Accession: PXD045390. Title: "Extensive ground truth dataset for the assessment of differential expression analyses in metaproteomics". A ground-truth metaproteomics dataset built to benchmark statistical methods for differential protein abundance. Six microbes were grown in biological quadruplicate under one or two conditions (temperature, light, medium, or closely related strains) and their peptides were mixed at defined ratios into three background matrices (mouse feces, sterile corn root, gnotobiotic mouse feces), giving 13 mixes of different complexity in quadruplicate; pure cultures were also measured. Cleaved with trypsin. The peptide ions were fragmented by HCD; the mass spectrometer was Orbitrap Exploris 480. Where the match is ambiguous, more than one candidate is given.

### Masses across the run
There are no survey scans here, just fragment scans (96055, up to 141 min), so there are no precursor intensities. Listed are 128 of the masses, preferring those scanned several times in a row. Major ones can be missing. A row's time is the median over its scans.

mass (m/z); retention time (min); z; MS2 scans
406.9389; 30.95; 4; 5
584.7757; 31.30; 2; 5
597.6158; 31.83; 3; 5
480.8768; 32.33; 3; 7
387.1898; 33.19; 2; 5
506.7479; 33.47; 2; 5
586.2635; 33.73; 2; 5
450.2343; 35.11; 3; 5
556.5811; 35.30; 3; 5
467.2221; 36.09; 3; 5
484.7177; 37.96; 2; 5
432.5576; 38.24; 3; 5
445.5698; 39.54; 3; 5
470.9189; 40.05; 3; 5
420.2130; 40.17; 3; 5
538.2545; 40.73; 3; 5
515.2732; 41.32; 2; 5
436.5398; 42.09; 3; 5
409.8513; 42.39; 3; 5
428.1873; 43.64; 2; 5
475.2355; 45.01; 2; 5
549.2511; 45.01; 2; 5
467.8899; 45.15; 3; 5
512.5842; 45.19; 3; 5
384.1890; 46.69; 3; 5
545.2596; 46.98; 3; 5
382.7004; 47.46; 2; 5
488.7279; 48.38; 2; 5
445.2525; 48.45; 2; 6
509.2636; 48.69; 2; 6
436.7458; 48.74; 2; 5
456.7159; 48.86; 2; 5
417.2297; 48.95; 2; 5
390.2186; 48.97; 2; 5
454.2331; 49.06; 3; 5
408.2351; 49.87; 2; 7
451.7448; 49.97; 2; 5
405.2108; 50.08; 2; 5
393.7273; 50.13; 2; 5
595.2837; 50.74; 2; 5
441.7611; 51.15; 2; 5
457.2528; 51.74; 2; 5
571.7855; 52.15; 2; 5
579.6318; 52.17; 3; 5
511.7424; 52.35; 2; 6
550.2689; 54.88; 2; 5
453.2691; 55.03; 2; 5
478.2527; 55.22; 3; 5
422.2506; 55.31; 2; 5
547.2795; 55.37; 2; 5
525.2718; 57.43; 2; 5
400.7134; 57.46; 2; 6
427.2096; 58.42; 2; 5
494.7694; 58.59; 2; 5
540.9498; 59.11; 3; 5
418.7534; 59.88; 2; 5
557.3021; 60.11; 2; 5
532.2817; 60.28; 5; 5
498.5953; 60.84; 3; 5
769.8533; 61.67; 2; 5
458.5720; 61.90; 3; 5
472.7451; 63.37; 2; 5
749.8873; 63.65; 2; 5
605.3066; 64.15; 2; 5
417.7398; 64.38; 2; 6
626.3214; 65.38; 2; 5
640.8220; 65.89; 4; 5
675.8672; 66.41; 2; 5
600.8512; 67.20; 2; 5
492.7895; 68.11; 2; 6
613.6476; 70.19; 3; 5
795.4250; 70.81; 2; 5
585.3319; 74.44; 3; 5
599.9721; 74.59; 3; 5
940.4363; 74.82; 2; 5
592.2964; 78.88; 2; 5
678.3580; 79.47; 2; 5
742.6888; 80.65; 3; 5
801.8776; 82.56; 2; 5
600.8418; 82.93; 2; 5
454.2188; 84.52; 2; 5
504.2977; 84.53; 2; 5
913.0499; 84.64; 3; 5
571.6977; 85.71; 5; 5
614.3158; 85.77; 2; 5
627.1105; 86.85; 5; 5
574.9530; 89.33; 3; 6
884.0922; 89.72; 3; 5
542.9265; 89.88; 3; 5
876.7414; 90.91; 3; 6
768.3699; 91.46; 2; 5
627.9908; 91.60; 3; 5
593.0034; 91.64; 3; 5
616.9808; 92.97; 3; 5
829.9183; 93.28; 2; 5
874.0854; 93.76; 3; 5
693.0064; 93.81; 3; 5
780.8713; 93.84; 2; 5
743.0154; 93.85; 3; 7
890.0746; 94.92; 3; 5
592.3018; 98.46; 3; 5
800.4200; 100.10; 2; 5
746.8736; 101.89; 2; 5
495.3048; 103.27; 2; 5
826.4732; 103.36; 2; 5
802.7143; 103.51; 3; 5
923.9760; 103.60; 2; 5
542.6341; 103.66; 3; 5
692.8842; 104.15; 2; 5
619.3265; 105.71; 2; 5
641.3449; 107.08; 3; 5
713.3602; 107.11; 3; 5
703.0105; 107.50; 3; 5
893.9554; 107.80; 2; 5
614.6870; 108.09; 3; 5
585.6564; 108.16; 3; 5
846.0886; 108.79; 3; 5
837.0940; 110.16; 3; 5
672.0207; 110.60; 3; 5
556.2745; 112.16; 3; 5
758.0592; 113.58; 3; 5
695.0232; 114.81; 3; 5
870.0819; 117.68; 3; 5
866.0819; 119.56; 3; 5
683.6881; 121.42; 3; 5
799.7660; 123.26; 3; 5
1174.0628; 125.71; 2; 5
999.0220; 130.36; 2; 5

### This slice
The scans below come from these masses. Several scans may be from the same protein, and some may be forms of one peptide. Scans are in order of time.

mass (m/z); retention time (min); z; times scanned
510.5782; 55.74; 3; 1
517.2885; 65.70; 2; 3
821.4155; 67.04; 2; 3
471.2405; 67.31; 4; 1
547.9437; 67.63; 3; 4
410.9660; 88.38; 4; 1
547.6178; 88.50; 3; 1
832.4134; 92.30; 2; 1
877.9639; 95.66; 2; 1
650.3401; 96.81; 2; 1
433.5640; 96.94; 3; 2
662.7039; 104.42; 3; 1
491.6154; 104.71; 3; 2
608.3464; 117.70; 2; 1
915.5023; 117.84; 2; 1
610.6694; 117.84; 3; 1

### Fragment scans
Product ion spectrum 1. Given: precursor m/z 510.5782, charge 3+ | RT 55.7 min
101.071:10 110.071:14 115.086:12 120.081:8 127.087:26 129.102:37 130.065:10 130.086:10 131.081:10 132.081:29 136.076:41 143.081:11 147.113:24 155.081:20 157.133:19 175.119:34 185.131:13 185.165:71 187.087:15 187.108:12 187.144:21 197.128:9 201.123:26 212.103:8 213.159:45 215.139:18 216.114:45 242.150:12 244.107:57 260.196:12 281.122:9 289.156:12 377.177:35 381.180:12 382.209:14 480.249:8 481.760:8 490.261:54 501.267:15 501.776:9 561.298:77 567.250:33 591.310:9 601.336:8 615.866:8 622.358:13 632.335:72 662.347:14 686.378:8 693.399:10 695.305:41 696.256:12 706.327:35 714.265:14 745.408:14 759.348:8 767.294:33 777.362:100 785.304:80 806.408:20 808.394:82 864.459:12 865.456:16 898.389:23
Identified fragments: 175.119 [y1 +R] | 377.177 [y3 +SD] | 490.261 [y4 +I] | 561.298 [y5 +A] | 632.335 [y6 +A] | 714.265 [b7] | 785.304 [b8 +A] | 898.389 [b9 +L] | 706.327 [y14-NH3++] | 155.081 [b2-H2O] | 696.256 [b7-H2O] | 767.294 [b8-H2O] | 110.071 [imm H]
Sequence: TAHDSDSALAAISDR
Probability: 99%
From: C4-dicarboxylate transport transcriptional regulatory protein DctD (ntrX, Q1MGZ3, Rhizobium johnstonii)

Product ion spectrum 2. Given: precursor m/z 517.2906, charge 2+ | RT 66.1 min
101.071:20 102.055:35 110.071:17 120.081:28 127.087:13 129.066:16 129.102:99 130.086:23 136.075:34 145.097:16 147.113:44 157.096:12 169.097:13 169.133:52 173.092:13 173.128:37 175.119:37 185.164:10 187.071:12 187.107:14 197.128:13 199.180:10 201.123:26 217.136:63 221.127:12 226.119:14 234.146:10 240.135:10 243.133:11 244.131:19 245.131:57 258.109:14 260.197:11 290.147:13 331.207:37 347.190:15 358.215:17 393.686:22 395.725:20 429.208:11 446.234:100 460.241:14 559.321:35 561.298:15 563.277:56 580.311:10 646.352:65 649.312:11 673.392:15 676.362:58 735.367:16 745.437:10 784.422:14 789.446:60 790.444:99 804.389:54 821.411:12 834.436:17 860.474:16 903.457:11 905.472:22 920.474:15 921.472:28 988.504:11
Identified fragments: 147.113 [y1 +K] | 563.277 [y7] | 676.362 [y8 +L] | 789.446 [y9 +I] | 245.131 [b2 +IM] | 358.215 [b3 +I] | 129.102 [y1-H2O] | 130.086 [y1-NH3] | 187.107 [y2-NH3] | 903.457 [y10-NH3] | 217.136 [a2]
Sequence: IMILGASGSGK
Probability: 99%
From: C4-dicarboxylate transport transcriptional regulatory protein DctD (ntrX, Q1MGZ3, Rhizobium johnstonii)

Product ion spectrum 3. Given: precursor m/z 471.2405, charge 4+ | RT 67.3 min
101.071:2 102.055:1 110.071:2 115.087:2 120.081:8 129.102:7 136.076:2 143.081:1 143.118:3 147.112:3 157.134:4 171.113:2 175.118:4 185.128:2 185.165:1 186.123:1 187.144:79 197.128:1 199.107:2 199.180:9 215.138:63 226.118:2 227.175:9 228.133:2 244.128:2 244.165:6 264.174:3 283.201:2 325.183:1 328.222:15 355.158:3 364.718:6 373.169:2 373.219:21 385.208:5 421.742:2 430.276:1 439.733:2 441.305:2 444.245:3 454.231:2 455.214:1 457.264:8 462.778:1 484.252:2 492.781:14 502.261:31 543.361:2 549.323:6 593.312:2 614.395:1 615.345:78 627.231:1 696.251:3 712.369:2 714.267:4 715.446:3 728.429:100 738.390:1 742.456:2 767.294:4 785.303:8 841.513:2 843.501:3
Against scan 1, this peptide measures about 352.22 Da heavier. Recurring here: scan 1's b7, b8 and y1.
Identified fragments: 175.118 [y1 +R] | 186.123 [y3++ +VP] | 264.174 [y4++ +R] | 421.742 [y7++ +ISD] | 457.264 [y8++ +A] | 492.781 [y9++ +A] | 549.323 [y10++ +L] | 627.231 [b6] | 714.267 [b7 +S] | 785.303 [b8 +A] | 712.369 [y6-NH3] | 696.251 [b7-H2O] | 767.294 [b8-H2O] | 110.071 [imm H]
Sequence: TAHDSDSALAAISDRVPR
Probability: 90%
From: C4-dicarboxylate transport transcriptional regulatory protein DctD (ntrX, Q1MGZ3, Rhizobium johnstonii)

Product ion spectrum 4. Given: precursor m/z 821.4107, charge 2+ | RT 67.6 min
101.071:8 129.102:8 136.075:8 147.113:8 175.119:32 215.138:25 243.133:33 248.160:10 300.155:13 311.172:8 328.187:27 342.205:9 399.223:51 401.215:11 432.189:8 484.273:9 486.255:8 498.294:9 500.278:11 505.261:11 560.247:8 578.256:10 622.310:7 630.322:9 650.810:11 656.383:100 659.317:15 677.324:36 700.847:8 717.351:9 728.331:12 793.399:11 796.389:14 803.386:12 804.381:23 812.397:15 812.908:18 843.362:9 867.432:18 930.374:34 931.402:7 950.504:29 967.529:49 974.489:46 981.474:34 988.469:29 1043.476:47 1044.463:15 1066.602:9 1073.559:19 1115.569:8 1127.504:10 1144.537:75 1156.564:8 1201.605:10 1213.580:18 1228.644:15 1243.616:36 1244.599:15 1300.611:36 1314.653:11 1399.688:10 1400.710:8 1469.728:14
Identified fragments: 175.119 [y1 +R] | 728.331 [y6] | 843.362 [y7 +D] | 1043.476 [y9 +LS] | 1156.564 [y10 +I] | 1213.580 [y11 +G] | 1300.611 [y12 +S] | 650.810 [y12++] | 1399.688 [y13 +V] | 243.133 [b2 +EI] | 342.205 [b3 +V] | 486.255 [b5 +SG] | 215.138 [a2] | 812.397 [precursor-H2O++]
Sequence: EIVSGILSDEGHETR
Probability: 99%
From: C4-dicarboxylate transport transcriptional regulatory protein DctD (ntrX, Q1MGZ3, Rhizobium johnstonii)
Probably co-isolated: ELAQQVGLSSPSAAER [z=2] - 630.322 [y6] | 717.351 [y7] | 804.381 [y8] | 974.489 [y10] | 1073.559 [y11] | 1400.710 [y14]

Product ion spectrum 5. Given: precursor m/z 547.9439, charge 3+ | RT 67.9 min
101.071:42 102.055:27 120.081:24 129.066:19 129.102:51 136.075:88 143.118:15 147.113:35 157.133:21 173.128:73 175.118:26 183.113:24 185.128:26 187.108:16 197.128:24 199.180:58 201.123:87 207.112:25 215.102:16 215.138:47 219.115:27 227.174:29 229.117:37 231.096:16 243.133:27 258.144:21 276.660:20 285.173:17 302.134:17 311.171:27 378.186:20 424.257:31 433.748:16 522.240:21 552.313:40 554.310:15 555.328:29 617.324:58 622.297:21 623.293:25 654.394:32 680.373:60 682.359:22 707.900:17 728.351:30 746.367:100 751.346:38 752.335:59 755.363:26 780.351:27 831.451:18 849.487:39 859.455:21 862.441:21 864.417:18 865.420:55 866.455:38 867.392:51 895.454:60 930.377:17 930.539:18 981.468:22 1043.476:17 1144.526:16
The same neutral mass as scan 4, at another charge and at about the same time. The peaks in common include scan 4's b2, y1 and y9.
Identified fragments: 175.118 [y1 +R] | 1043.476 [y9] | 522.240 [y9++] | 243.133 [b2 +EI] | 102.055 [a1] | 215.138 [a2]
Sequence: EIVSGILSDEGHETR
Probability: 90%
From: C4-dicarboxylate transport transcriptional regulatory protein DctD (ntrX, Q1MGZ3, Rhizobium johnstonii)

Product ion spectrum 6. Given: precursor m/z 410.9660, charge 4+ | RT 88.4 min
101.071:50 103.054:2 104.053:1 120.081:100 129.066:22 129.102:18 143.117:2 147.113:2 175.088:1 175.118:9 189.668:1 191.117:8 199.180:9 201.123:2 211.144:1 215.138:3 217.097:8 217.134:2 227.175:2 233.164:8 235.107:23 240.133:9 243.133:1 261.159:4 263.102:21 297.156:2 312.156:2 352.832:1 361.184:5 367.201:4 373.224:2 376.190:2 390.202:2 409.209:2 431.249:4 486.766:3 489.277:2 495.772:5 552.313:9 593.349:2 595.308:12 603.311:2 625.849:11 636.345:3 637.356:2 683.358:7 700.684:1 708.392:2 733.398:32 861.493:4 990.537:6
Identified fragments: 175.118 [y1 +R] | 361.184 [y3 +AD] | 489.277 [y4 +K] | 636.345 [y5 +F] | 733.398 [y6 +P] | 367.201 [y6++] | 861.493 [y7 +K] | 431.249 [y7++] | 990.537 [y8 +E] | 495.772 [y8++] | 552.313 [y9++ +I] | 625.849 [y10++ +F] | 683.358 [y11++ +D] | 129.066 [b2 +GA] | 486.766 [y8-H2O++] | 101.071 [a2] | 215.138 [internal-IE-CO] | 233.164 [internal-FI-CO] | 235.107 [internal-FD-CO] | 243.133 [internal-IE] | 261.159 [internal-FI] | 263.102 [internal-FD] | 373.224 [internal-KPF] | 390.202 [internal-FIE] | 120.081 [imm F]
Sequence: GAFDFIEKPFKADR
Probability: 99%
From: C4-dicarboxylate transport transcriptional regulatory protein DctD (ntrX, Q1MGZ3, Rhizobium johnstonii)

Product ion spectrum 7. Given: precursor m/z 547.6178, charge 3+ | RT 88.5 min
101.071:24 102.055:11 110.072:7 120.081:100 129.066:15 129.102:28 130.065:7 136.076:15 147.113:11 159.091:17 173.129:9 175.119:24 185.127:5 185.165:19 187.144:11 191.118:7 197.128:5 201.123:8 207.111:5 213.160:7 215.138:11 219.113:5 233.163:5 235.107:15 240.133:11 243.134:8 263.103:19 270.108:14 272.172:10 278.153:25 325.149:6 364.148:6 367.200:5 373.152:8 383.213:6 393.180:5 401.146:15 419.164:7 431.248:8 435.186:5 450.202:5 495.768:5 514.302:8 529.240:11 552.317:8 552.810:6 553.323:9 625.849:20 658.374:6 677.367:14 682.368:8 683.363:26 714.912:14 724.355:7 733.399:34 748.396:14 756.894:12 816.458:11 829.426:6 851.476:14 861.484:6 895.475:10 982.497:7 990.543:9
Same neutral mass as scan 6, in a different charge state and at about the same time. Shared peaks include scan 6's y6++, y7, y7++, y8, y8++, y9++, y10++ and y11++.
Identified fragments: 175.119 [y1 +R] | 733.399 [y6] | 367.200 [y6++] | 861.484 [y7 +K] | 431.248 [y7++] | 990.543 [y8 +E] | 495.768 [y8++] | 552.317 [y9++ +I] | 625.849 [y10++ +F] | 683.363 [y11++ +D] | 756.894 [y12++ +F] | 129.066 [b2 +GA] | 748.396 [y12-NH3++] | 373.152 [b4-H2O] | 101.071 [a2] | 102.055 [imm E] | 120.081 [imm F]
Sequence: GAFDFIEKPFKADR
Probability: 99%
From: C4-dicarboxylate transport transcriptional regulatory protein DctD (ntrX, Q1MGZ3, Rhizobium johnstonii)

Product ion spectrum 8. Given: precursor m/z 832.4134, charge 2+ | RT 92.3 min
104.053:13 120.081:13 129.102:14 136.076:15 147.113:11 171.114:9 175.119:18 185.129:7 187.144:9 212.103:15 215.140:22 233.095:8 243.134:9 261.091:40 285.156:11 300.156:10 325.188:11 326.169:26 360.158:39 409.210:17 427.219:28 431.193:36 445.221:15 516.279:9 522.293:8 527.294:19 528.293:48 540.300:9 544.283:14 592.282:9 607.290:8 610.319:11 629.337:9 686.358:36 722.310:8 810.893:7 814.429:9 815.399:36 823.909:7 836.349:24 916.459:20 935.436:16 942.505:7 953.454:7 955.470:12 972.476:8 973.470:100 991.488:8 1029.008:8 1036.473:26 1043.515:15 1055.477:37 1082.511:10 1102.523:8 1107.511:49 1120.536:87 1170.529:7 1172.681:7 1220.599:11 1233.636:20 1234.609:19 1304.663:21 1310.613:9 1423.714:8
Identified fragments: 175.119 [y1 +R] | 528.293 [y5] | 629.337 [y6 +T] | 686.358 [y7 +G] | 815.399 [y8 +E] | 916.459 [y9 +T] | 973.470 [y10 +G] | 1120.536 [y11 +F] | 1233.636 [y12 +L] | 1304.663 [y13 +A] | 261.091 [b2 +ME] | 360.158 [b3 +V] | 431.193 [b4 +A] | 544.283 [b5 +L] | 955.470 [y10-H2O] | 1102.523 [y11-H2O] | 233.095 [a2] | 823.909 [precursor-NH3++] | 171.114 [internal-VA] | 185.129 [internal-AL] | 300.156 [internal-EVA] | 104.053 [imm M] | 120.081 [imm F]
Sequence: MEVALFGTEGTPGQAR
Probability: 99%
From: C4-dicarboxylate transport transcriptional regulatory protein DctD (ntrX, Q1MGZ3, Rhizobium johnstonii)

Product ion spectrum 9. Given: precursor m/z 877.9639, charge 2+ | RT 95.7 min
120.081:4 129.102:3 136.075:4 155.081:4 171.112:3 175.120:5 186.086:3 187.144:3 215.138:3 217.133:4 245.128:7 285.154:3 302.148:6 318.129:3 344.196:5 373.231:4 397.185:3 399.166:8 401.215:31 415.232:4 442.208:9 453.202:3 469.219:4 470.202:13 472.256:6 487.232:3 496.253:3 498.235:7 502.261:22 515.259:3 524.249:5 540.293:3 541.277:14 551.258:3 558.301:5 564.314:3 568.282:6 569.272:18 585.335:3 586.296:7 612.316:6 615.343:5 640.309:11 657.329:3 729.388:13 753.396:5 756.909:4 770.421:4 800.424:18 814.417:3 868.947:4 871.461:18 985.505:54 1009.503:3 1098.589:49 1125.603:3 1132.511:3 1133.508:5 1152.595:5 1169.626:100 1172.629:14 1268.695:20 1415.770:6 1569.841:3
Identified fragments: 175.120 [y1 +R] | 401.215 [y3 +PE] | 502.261 [y4 +T] | 615.343 [y5 +I] | 729.388 [y6 +N] | 800.424 [y7 +A] | 871.461 [y8 +A] | 985.505 [y9 +N] | 1098.589 [y10 +I] | 1169.626 [y11 +A] | 1268.695 [y12 +V] | 1415.770 [y13 +F] | 756.909 [y14++ +P] | 1569.841 [y15 +G] | 186.086 [b2 +AN] | 487.232 [b5 +GPF] | 586.296 [b6 +V] | 657.329 [b7 +A] | 770.421 [b8 +I] | 541.277 [y10-NH3++] | 1152.595 [y11-NH3] | 469.219 [b5-H2O] | 470.202 [b5-NH3] | 568.282 [b6-H2O] | 569.272 [b6-NH3] | 640.309 [b7-NH3] | 753.396 [b8-NH3] | 1009.503 [b11-NH3] | 558.301 [a6] | 868.947 [precursor-H2O++] | 155.081 [internal-GP] | 171.112 [internal-VA] | 187.144 [internal-IT-CO] | 215.138 [internal-IT] | 217.133 [internal-PF-CO] | 245.128 [internal-PF] | 302.148 [internal-GPF] | 344.196 [internal-PFV] | 415.232 [internal-PFVA] | 120.081 [imm F]
Sequence: ANGPFVAINAANITPER
Probability: 98%
From: C4-dicarboxylate transport transcriptional regulatory protein DctD (ntrX, Q1MGZ3, Rhizobium johnstonii)

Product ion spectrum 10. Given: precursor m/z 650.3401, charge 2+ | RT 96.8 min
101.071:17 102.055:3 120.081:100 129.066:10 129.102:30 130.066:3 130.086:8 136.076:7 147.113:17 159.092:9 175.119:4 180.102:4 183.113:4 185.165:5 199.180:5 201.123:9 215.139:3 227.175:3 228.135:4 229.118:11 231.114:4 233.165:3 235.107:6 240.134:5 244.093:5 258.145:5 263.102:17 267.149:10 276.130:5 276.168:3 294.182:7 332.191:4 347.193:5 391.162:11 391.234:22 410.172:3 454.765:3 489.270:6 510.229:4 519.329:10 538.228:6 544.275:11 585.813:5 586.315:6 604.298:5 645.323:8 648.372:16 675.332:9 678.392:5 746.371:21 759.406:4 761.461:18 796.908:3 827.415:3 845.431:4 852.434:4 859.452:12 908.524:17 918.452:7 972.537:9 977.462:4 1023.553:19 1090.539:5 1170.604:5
Identified fragments: 147.113 [y1 +K] | 294.182 [y2 +F] | 391.234 [y3 +P] | 519.329 [y4 +K] | 648.372 [y5 +E] | 761.461 [y6 +I] | 908.524 [y7 +F] | 454.765 [y7++] | 1023.553 [y8 +D] | 585.813 [y9++ +F] | 129.066 [b2 +GA] | 391.162 [b4 +FD] | 538.228 [b5 +F] | 129.102 [y1-H2O] | 130.086 [y1-NH3] | 101.071 [a2] | 235.107 [internal-FD-CO] | 240.134 [internal-EK-H2O] | 258.145 [internal-EK] | 263.102 [internal-FD] | 410.172 [internal-FDF] | 102.055 [imm E] | 120.081 [imm F] | 586.315 [y9++ iso1]
Sequence: GAFDFIEKPFK via the M+1 peak
Probability: 99%
From: C4-dicarboxylate transport transcriptional regulatory protein DctD (ntrX, Q1MGZ3, Rhizobium johnstonii)

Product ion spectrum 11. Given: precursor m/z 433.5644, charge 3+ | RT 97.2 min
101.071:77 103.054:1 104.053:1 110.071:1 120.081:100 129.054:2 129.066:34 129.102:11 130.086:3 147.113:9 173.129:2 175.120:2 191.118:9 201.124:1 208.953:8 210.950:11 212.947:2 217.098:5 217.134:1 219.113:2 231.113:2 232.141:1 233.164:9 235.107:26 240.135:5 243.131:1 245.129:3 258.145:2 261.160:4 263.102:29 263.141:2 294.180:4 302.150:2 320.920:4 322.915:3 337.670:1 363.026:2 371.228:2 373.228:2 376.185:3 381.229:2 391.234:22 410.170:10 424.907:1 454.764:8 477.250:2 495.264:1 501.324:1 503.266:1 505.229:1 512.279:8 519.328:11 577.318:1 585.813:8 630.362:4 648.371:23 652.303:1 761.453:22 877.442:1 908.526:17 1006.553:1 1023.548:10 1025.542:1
Compared with scan 7, this peptide measures about 342.16 Da lighter. Recurring here: that scan's b2. Moved by the same mass, divided by the ion's charge: scan 7's y6 to 391.234 (y3 here), y7 to 519.328 (y4 here), y8 to 648.371 (y5 here), y9++ to 381.229 (y6++ here), y10++ to 454.764 (y7++ here).
Identified fragments: 147.113 [y1 +K] | 294.180 [y2 +F] | 391.234 [y3 +P] | 519.328 [y4 +K] | 648.371 [y5 +E] | 761.453 [y6 +I] | 381.229 [y6++] | 908.526 [y7 +F] | 454.764 [y7++] | 1023.548 [y8 +D] | 512.279 [y8++] | 585.813 [y9++ +F] | 129.066 [b2 +GA] | 129.102 [y1-H2O] | 130.086 [y1-NH3] | 630.362 [y5-H2O] | 101.071 [a2] | 191.118 [internal-AF-CO] | 217.134 [internal-PF-CO] | 219.113 [internal-AF] | 233.164 [internal-FI-CO] | 235.107 [internal-FD-CO] | 240.135 [internal-EK-H2O] | 243.131 [internal-IE] | 245.129 [internal-PF] | 258.145 [internal-EK] | 261.160 [internal-FI] | 263.102 [internal-FD] | 371.228 [internal-IEK] | 376.185 [internal-DFI] | 410.170 [internal-FDF] | 505.229 [internal-DFIE] | 120.081 [imm F]
Sequence: GAFDFIEKPFK
Probability: 99%
From: C4-dicarboxylate transport transcriptional regulatory protein DctD (ntrX, Q1MGZ3, Rhizobium johnstonii)

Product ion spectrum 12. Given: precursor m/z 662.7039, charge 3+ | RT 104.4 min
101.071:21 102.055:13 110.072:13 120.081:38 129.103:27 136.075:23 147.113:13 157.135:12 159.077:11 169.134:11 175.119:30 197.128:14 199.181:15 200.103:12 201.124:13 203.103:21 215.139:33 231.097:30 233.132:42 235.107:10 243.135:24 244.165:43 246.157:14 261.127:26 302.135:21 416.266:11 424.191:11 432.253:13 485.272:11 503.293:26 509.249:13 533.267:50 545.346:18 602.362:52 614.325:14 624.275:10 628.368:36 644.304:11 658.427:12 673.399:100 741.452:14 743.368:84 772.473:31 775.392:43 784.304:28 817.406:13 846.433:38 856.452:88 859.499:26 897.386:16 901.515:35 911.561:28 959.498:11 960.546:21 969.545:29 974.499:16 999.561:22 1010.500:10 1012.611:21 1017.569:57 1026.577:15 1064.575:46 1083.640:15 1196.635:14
Identified fragments: 175.119 [y1 +R] | 416.266 [y3 +QL] | 503.293 [y4 +S] | 602.362 [y5 +V] | 673.399 [y6 +A] | 772.473 [y7 +V] | 859.499 [y8 +S] | 960.546 [y9 +T] | 1017.569 [y10 +G] | 614.325 [b6] | 743.368 [b7 +E] | 856.452 [b8 +L] | 969.545 [b9 +I] | 485.272 [b9++] | 999.561 [y10-H2O] | 1196.635 [b12-H2O] | 101.071 [imm Q] | 102.055 [imm E]
Sequence: RTGDALELIGTSVAVSQLR
Probability: 99%
From: C4-dicarboxylate transport transcriptional regulatory protein DctD (ntrX, Q1MGZ3, Rhizobium johnstonii)
Probably co-isolated: TEAYLAGFSAQALEGTEAR [z=3] - 231.097 [b2] | 246.157 [y2] | 302.135 [b3] | 533.267 [y5] | 775.392 [y7] | 846.433 [y8]

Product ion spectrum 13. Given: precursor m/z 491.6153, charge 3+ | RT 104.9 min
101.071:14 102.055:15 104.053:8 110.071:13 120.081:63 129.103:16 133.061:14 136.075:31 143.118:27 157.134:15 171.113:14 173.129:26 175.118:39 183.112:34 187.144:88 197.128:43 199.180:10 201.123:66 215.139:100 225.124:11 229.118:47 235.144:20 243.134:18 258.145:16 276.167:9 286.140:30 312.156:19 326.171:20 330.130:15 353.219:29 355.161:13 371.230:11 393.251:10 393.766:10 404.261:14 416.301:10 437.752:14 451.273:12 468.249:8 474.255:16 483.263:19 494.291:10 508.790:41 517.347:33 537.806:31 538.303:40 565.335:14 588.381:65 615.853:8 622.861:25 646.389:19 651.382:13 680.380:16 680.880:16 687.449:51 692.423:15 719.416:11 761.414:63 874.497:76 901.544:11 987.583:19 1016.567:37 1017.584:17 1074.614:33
Identified fragments: 175.118 [y1 +R] | 276.167 [y2 +T] | 404.261 [y3 +K] | 517.347 [y4 +I] | 646.389 [y5 +E] | 761.414 [y6 +D] | 874.497 [y7 +L] | 437.752 [y7++] | 987.583 [y8 +L] | 494.291 [y8++] | 1074.614 [y9 +S] | 537.806 [y9++] | 622.861 [y11++ +GL] | 680.380 [y12++ +D] | 229.118 [b2 +LD] | 286.140 [b3 +G] | 468.249 [b5-H2O] | 201.123 [a2] | 258.145 [a3] | 353.219 [internal-EIK-H2O] | 371.230 [internal-EIK] | 102.055 [imm E] | 538.303 [y9++ iso1] | 680.880 [y12++ iso1]
Sequence: LDGLSLLDEIKTR
Probability: 99%
From: C4-dicarboxylate transport transcriptional regulatory protein DctD (ntrX, Q1MGZ3, Rhizobium johnstonii)
Probably co-isolated: ELTIDDVVATLKR [z=3] - 243.134 [b2] | 588.381 [y5] | 687.449 [y6] | 901.544 [y8] | 1016.567 [y9]

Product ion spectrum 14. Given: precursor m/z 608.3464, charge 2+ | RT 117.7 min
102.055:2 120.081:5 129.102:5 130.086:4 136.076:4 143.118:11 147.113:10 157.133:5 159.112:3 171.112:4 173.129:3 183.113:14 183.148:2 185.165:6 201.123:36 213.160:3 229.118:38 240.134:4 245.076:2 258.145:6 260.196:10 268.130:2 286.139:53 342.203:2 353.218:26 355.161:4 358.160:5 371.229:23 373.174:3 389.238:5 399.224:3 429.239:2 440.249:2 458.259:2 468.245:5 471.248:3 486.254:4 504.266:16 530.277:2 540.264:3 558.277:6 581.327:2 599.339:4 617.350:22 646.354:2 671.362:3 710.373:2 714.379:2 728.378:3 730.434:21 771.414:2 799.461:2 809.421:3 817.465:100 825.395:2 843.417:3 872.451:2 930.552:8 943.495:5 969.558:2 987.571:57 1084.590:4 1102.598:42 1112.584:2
Relative to scan 13, this peptide measures about 257.15 Da lighter. The peaks in common include that scan's b2 and b3. Shifted by that mass: scan 13's y3 to 147.113 (y1 here), y4 to 260.196 (y2 here), y5 to 389.238 (y3 here), y6 to 504.266 (y4 here), y7 to 617.350 (y5 here).
Identified fragments: 147.113 [y1 +K] | 260.196 [y2 +I] | 389.238 [y3 +E] | 504.266 [y4 +D] | 617.350 [y5 +L] | 730.434 [y6 +L] | 817.465 [y7 +S] | 930.552 [y8 +L] | 987.571 [y9 +G] | 1102.598 [y10 +D] | 229.118 [b2 +LD] | 286.139 [b3 +G] | 399.224 [b4 +L] | 486.254 [b5 +S] | 599.339 [b6 +L] | 129.102 [y1-H2O] | 130.086 [y1-NH3] | 371.229 [y3-H2O] | 799.461 [y7-H2O] | 969.558 [y9-H2O] | 1084.590 [y10-H2O] | 268.130 [b3-H2O] | 468.245 [b5-H2O] | 581.327 [b6-H2O] | 201.123 [a2] | 258.145 [a3] | 458.259 [a5] | 143.118 [internal-GL-CO] | 171.112 [internal-GL] | 245.076 [internal-DE] | 342.203 [internal-LLD] | 358.160 [internal-LDE] | 373.174 [internal-DGLS] | 471.248 [internal-LLDE] | 102.055 [imm E]
Sequence: LDGLSLLDEIK
Probability: 99%
From: C4-dicarboxylate transport transcriptional regulatory protein DctD (ntrX, Q1MGZ3, Rhizobium johnstonii)

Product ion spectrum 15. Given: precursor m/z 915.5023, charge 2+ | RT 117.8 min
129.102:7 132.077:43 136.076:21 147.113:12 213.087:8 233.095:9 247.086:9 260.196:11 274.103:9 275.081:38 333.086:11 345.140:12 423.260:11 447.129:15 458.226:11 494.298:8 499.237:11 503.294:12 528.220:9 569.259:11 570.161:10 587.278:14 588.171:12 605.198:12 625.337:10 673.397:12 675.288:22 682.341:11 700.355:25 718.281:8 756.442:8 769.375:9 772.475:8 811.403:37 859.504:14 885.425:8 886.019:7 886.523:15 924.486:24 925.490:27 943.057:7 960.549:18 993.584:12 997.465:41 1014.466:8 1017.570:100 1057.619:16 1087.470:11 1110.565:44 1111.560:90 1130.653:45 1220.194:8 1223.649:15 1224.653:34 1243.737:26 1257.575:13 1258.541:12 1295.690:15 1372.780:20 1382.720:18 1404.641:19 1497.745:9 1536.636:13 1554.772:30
Relative to scan 12, the neutral mass is about 156.10 Da lighter. The peaks in common include scan 12's y4, y6, y7, y8, y9 and y10. Shifted by that mass: that scan's b6 to 458.226 (b5 here), b8 to 700.355 (b7 here).
Identified fragments: 503.294 [y4] | 673.397 [y6 +AV] | 772.475 [y7 +V] | 859.504 [y8 +S] | 960.549 [y9 +T] | 1017.570 [y10 +G] | 1130.653 [y11 +I] | 1243.737 [y12 +L] | 1372.780 [y13 +E] | 274.103 [b3 +TGD] | 345.140 [b4 +A] | 458.226 [b5 +L] | 700.355 [b7 +EL] | 569.259 [b6-H2O] | 682.341 [b7-H2O]
Sequence: TGDALELIGTSVAVSQLR
Probability: 99%
From: C4-dicarboxylate transport transcriptional regulatory protein DctD (ntrX, Q1MGZ3, Rhizobium johnstonii)
Probably co-isolated: NC[+57.0215]GDSAIWLGEMAYLK [z=2] - 147.113 [y1] | 260.196 [y2] | 275.081 [b2] | 423.260 [y3] | 447.129 [b4] | 494.298 [y4] | 605.198 [b6] | 625.337 [y5] | 718.281 [b7] | 811.403 [y7] | 924.486 [y8] | 1110.565 [y9] | 1223.649 [y10]

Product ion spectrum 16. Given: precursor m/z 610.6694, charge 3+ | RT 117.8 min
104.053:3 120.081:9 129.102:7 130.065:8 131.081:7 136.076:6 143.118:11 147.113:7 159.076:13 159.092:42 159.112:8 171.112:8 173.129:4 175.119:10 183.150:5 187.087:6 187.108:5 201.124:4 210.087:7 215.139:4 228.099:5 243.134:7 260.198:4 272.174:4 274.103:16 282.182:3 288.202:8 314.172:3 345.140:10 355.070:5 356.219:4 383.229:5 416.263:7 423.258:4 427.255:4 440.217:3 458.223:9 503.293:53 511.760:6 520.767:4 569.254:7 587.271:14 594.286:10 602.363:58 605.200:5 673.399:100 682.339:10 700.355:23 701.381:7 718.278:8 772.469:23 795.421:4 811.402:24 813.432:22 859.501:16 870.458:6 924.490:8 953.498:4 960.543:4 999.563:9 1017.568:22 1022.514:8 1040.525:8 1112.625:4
The same neutral mass as scan 15, in a different charge state and at about the same time. The peaks in common include that scan's b5, b7, y4, y6, y7, y8, y9 and y10.
Identified fragments: 175.119 [y1 +R] | 288.202 [y2 +L] | 416.263 [y3 +Q] | 503.293 [y4 +S] | 602.363 [y5 +V] | 673.399 [y6 +A] | 772.469 [y7 +V] | 859.501 [y8 +S] | 960.543 [y9 +T] | 1017.568 [y10 +G] | 159.076 [b2 +TG] | 274.103 [b3 +D] | 345.140 [b4 +A] | 458.223 [b5 +L] | 587.271 [b6 +E] | 700.355 [b7 +L] | 813.432 [b8 +I] | 870.458 [b9 +G] | 999.563 [y10-H2O] | 440.217 [b5-H2O] | 569.254 [b6-H2O] | 682.339 [b7-H2O] | 795.421 [b8-H2O] | 953.498 [b10-H2O] | 1040.525 [b11-H2O] | 131.081 [a2] | 143.118 [internal-IG-CO] | 159.112 [internal-SV-CO] | 171.112 [internal-IG] | 187.108 [internal-SV] | 215.139 [internal-LE-CO] | 243.134 [internal-LE] | 314.172 [internal-ALE] | 356.219 [internal-LEL] | 427.255 [internal-ALEL]
Sequence: TGDALELIGTSVAVSQLR
Probability: 99%
From: C4-dicarboxylate transport transcriptional regulatory protein DctD (ntrX, Q1MGZ3, Rhizobium johnstonii)

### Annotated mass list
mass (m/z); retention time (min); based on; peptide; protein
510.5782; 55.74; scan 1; TAHDSDSALAAISDR; ntrX
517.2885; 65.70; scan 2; IMILGASGSGK; ntrX
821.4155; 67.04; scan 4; EIVSGILSDEGHETR; ntrX
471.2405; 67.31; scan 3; TAHDSDSALAAISDRVPR; ntrX
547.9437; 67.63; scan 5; EIVSGILSDEGHETR; ntrX
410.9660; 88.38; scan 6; GAFDFIEKPFKADR; ntrX
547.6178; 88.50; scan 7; GAFDFIEKPFKADR; ntrX
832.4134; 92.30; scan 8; MEVALFGTEGTPGQAR; ntrX
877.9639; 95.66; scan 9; ANGPFVAINAANITPER; ntrX
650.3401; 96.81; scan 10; GAFDFIEKPFK via the M+1 peak; ntrX
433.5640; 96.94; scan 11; GAFDFIEKPFK; ntrX
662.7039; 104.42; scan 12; RTGDALELIGTSVAVSQLR; ntrX
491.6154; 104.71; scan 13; LDGLSLLDEIKTR; ntrX
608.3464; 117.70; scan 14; LDGLSLLDEIK; ntrX
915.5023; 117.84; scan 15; TGDALELIGTSVAVSQLR; ntrX
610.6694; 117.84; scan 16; TGDALELIGTSVAVSQLR; ntrX

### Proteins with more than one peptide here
- Scans 1, 2, 3, 4, 5, 6, 7, 8, 9, 10, 11, 12, 13, 14, 15 and 16: 12 peptides of C4-dicarboxylate transport transcriptional regulatory protein DctD (ntrX, Q1MGZ3, Rhizobium johnstonii). These scans cover residues 16-48, 61-73, 98-111, 135-153, 166-176 and 190-222 of its 454 residues.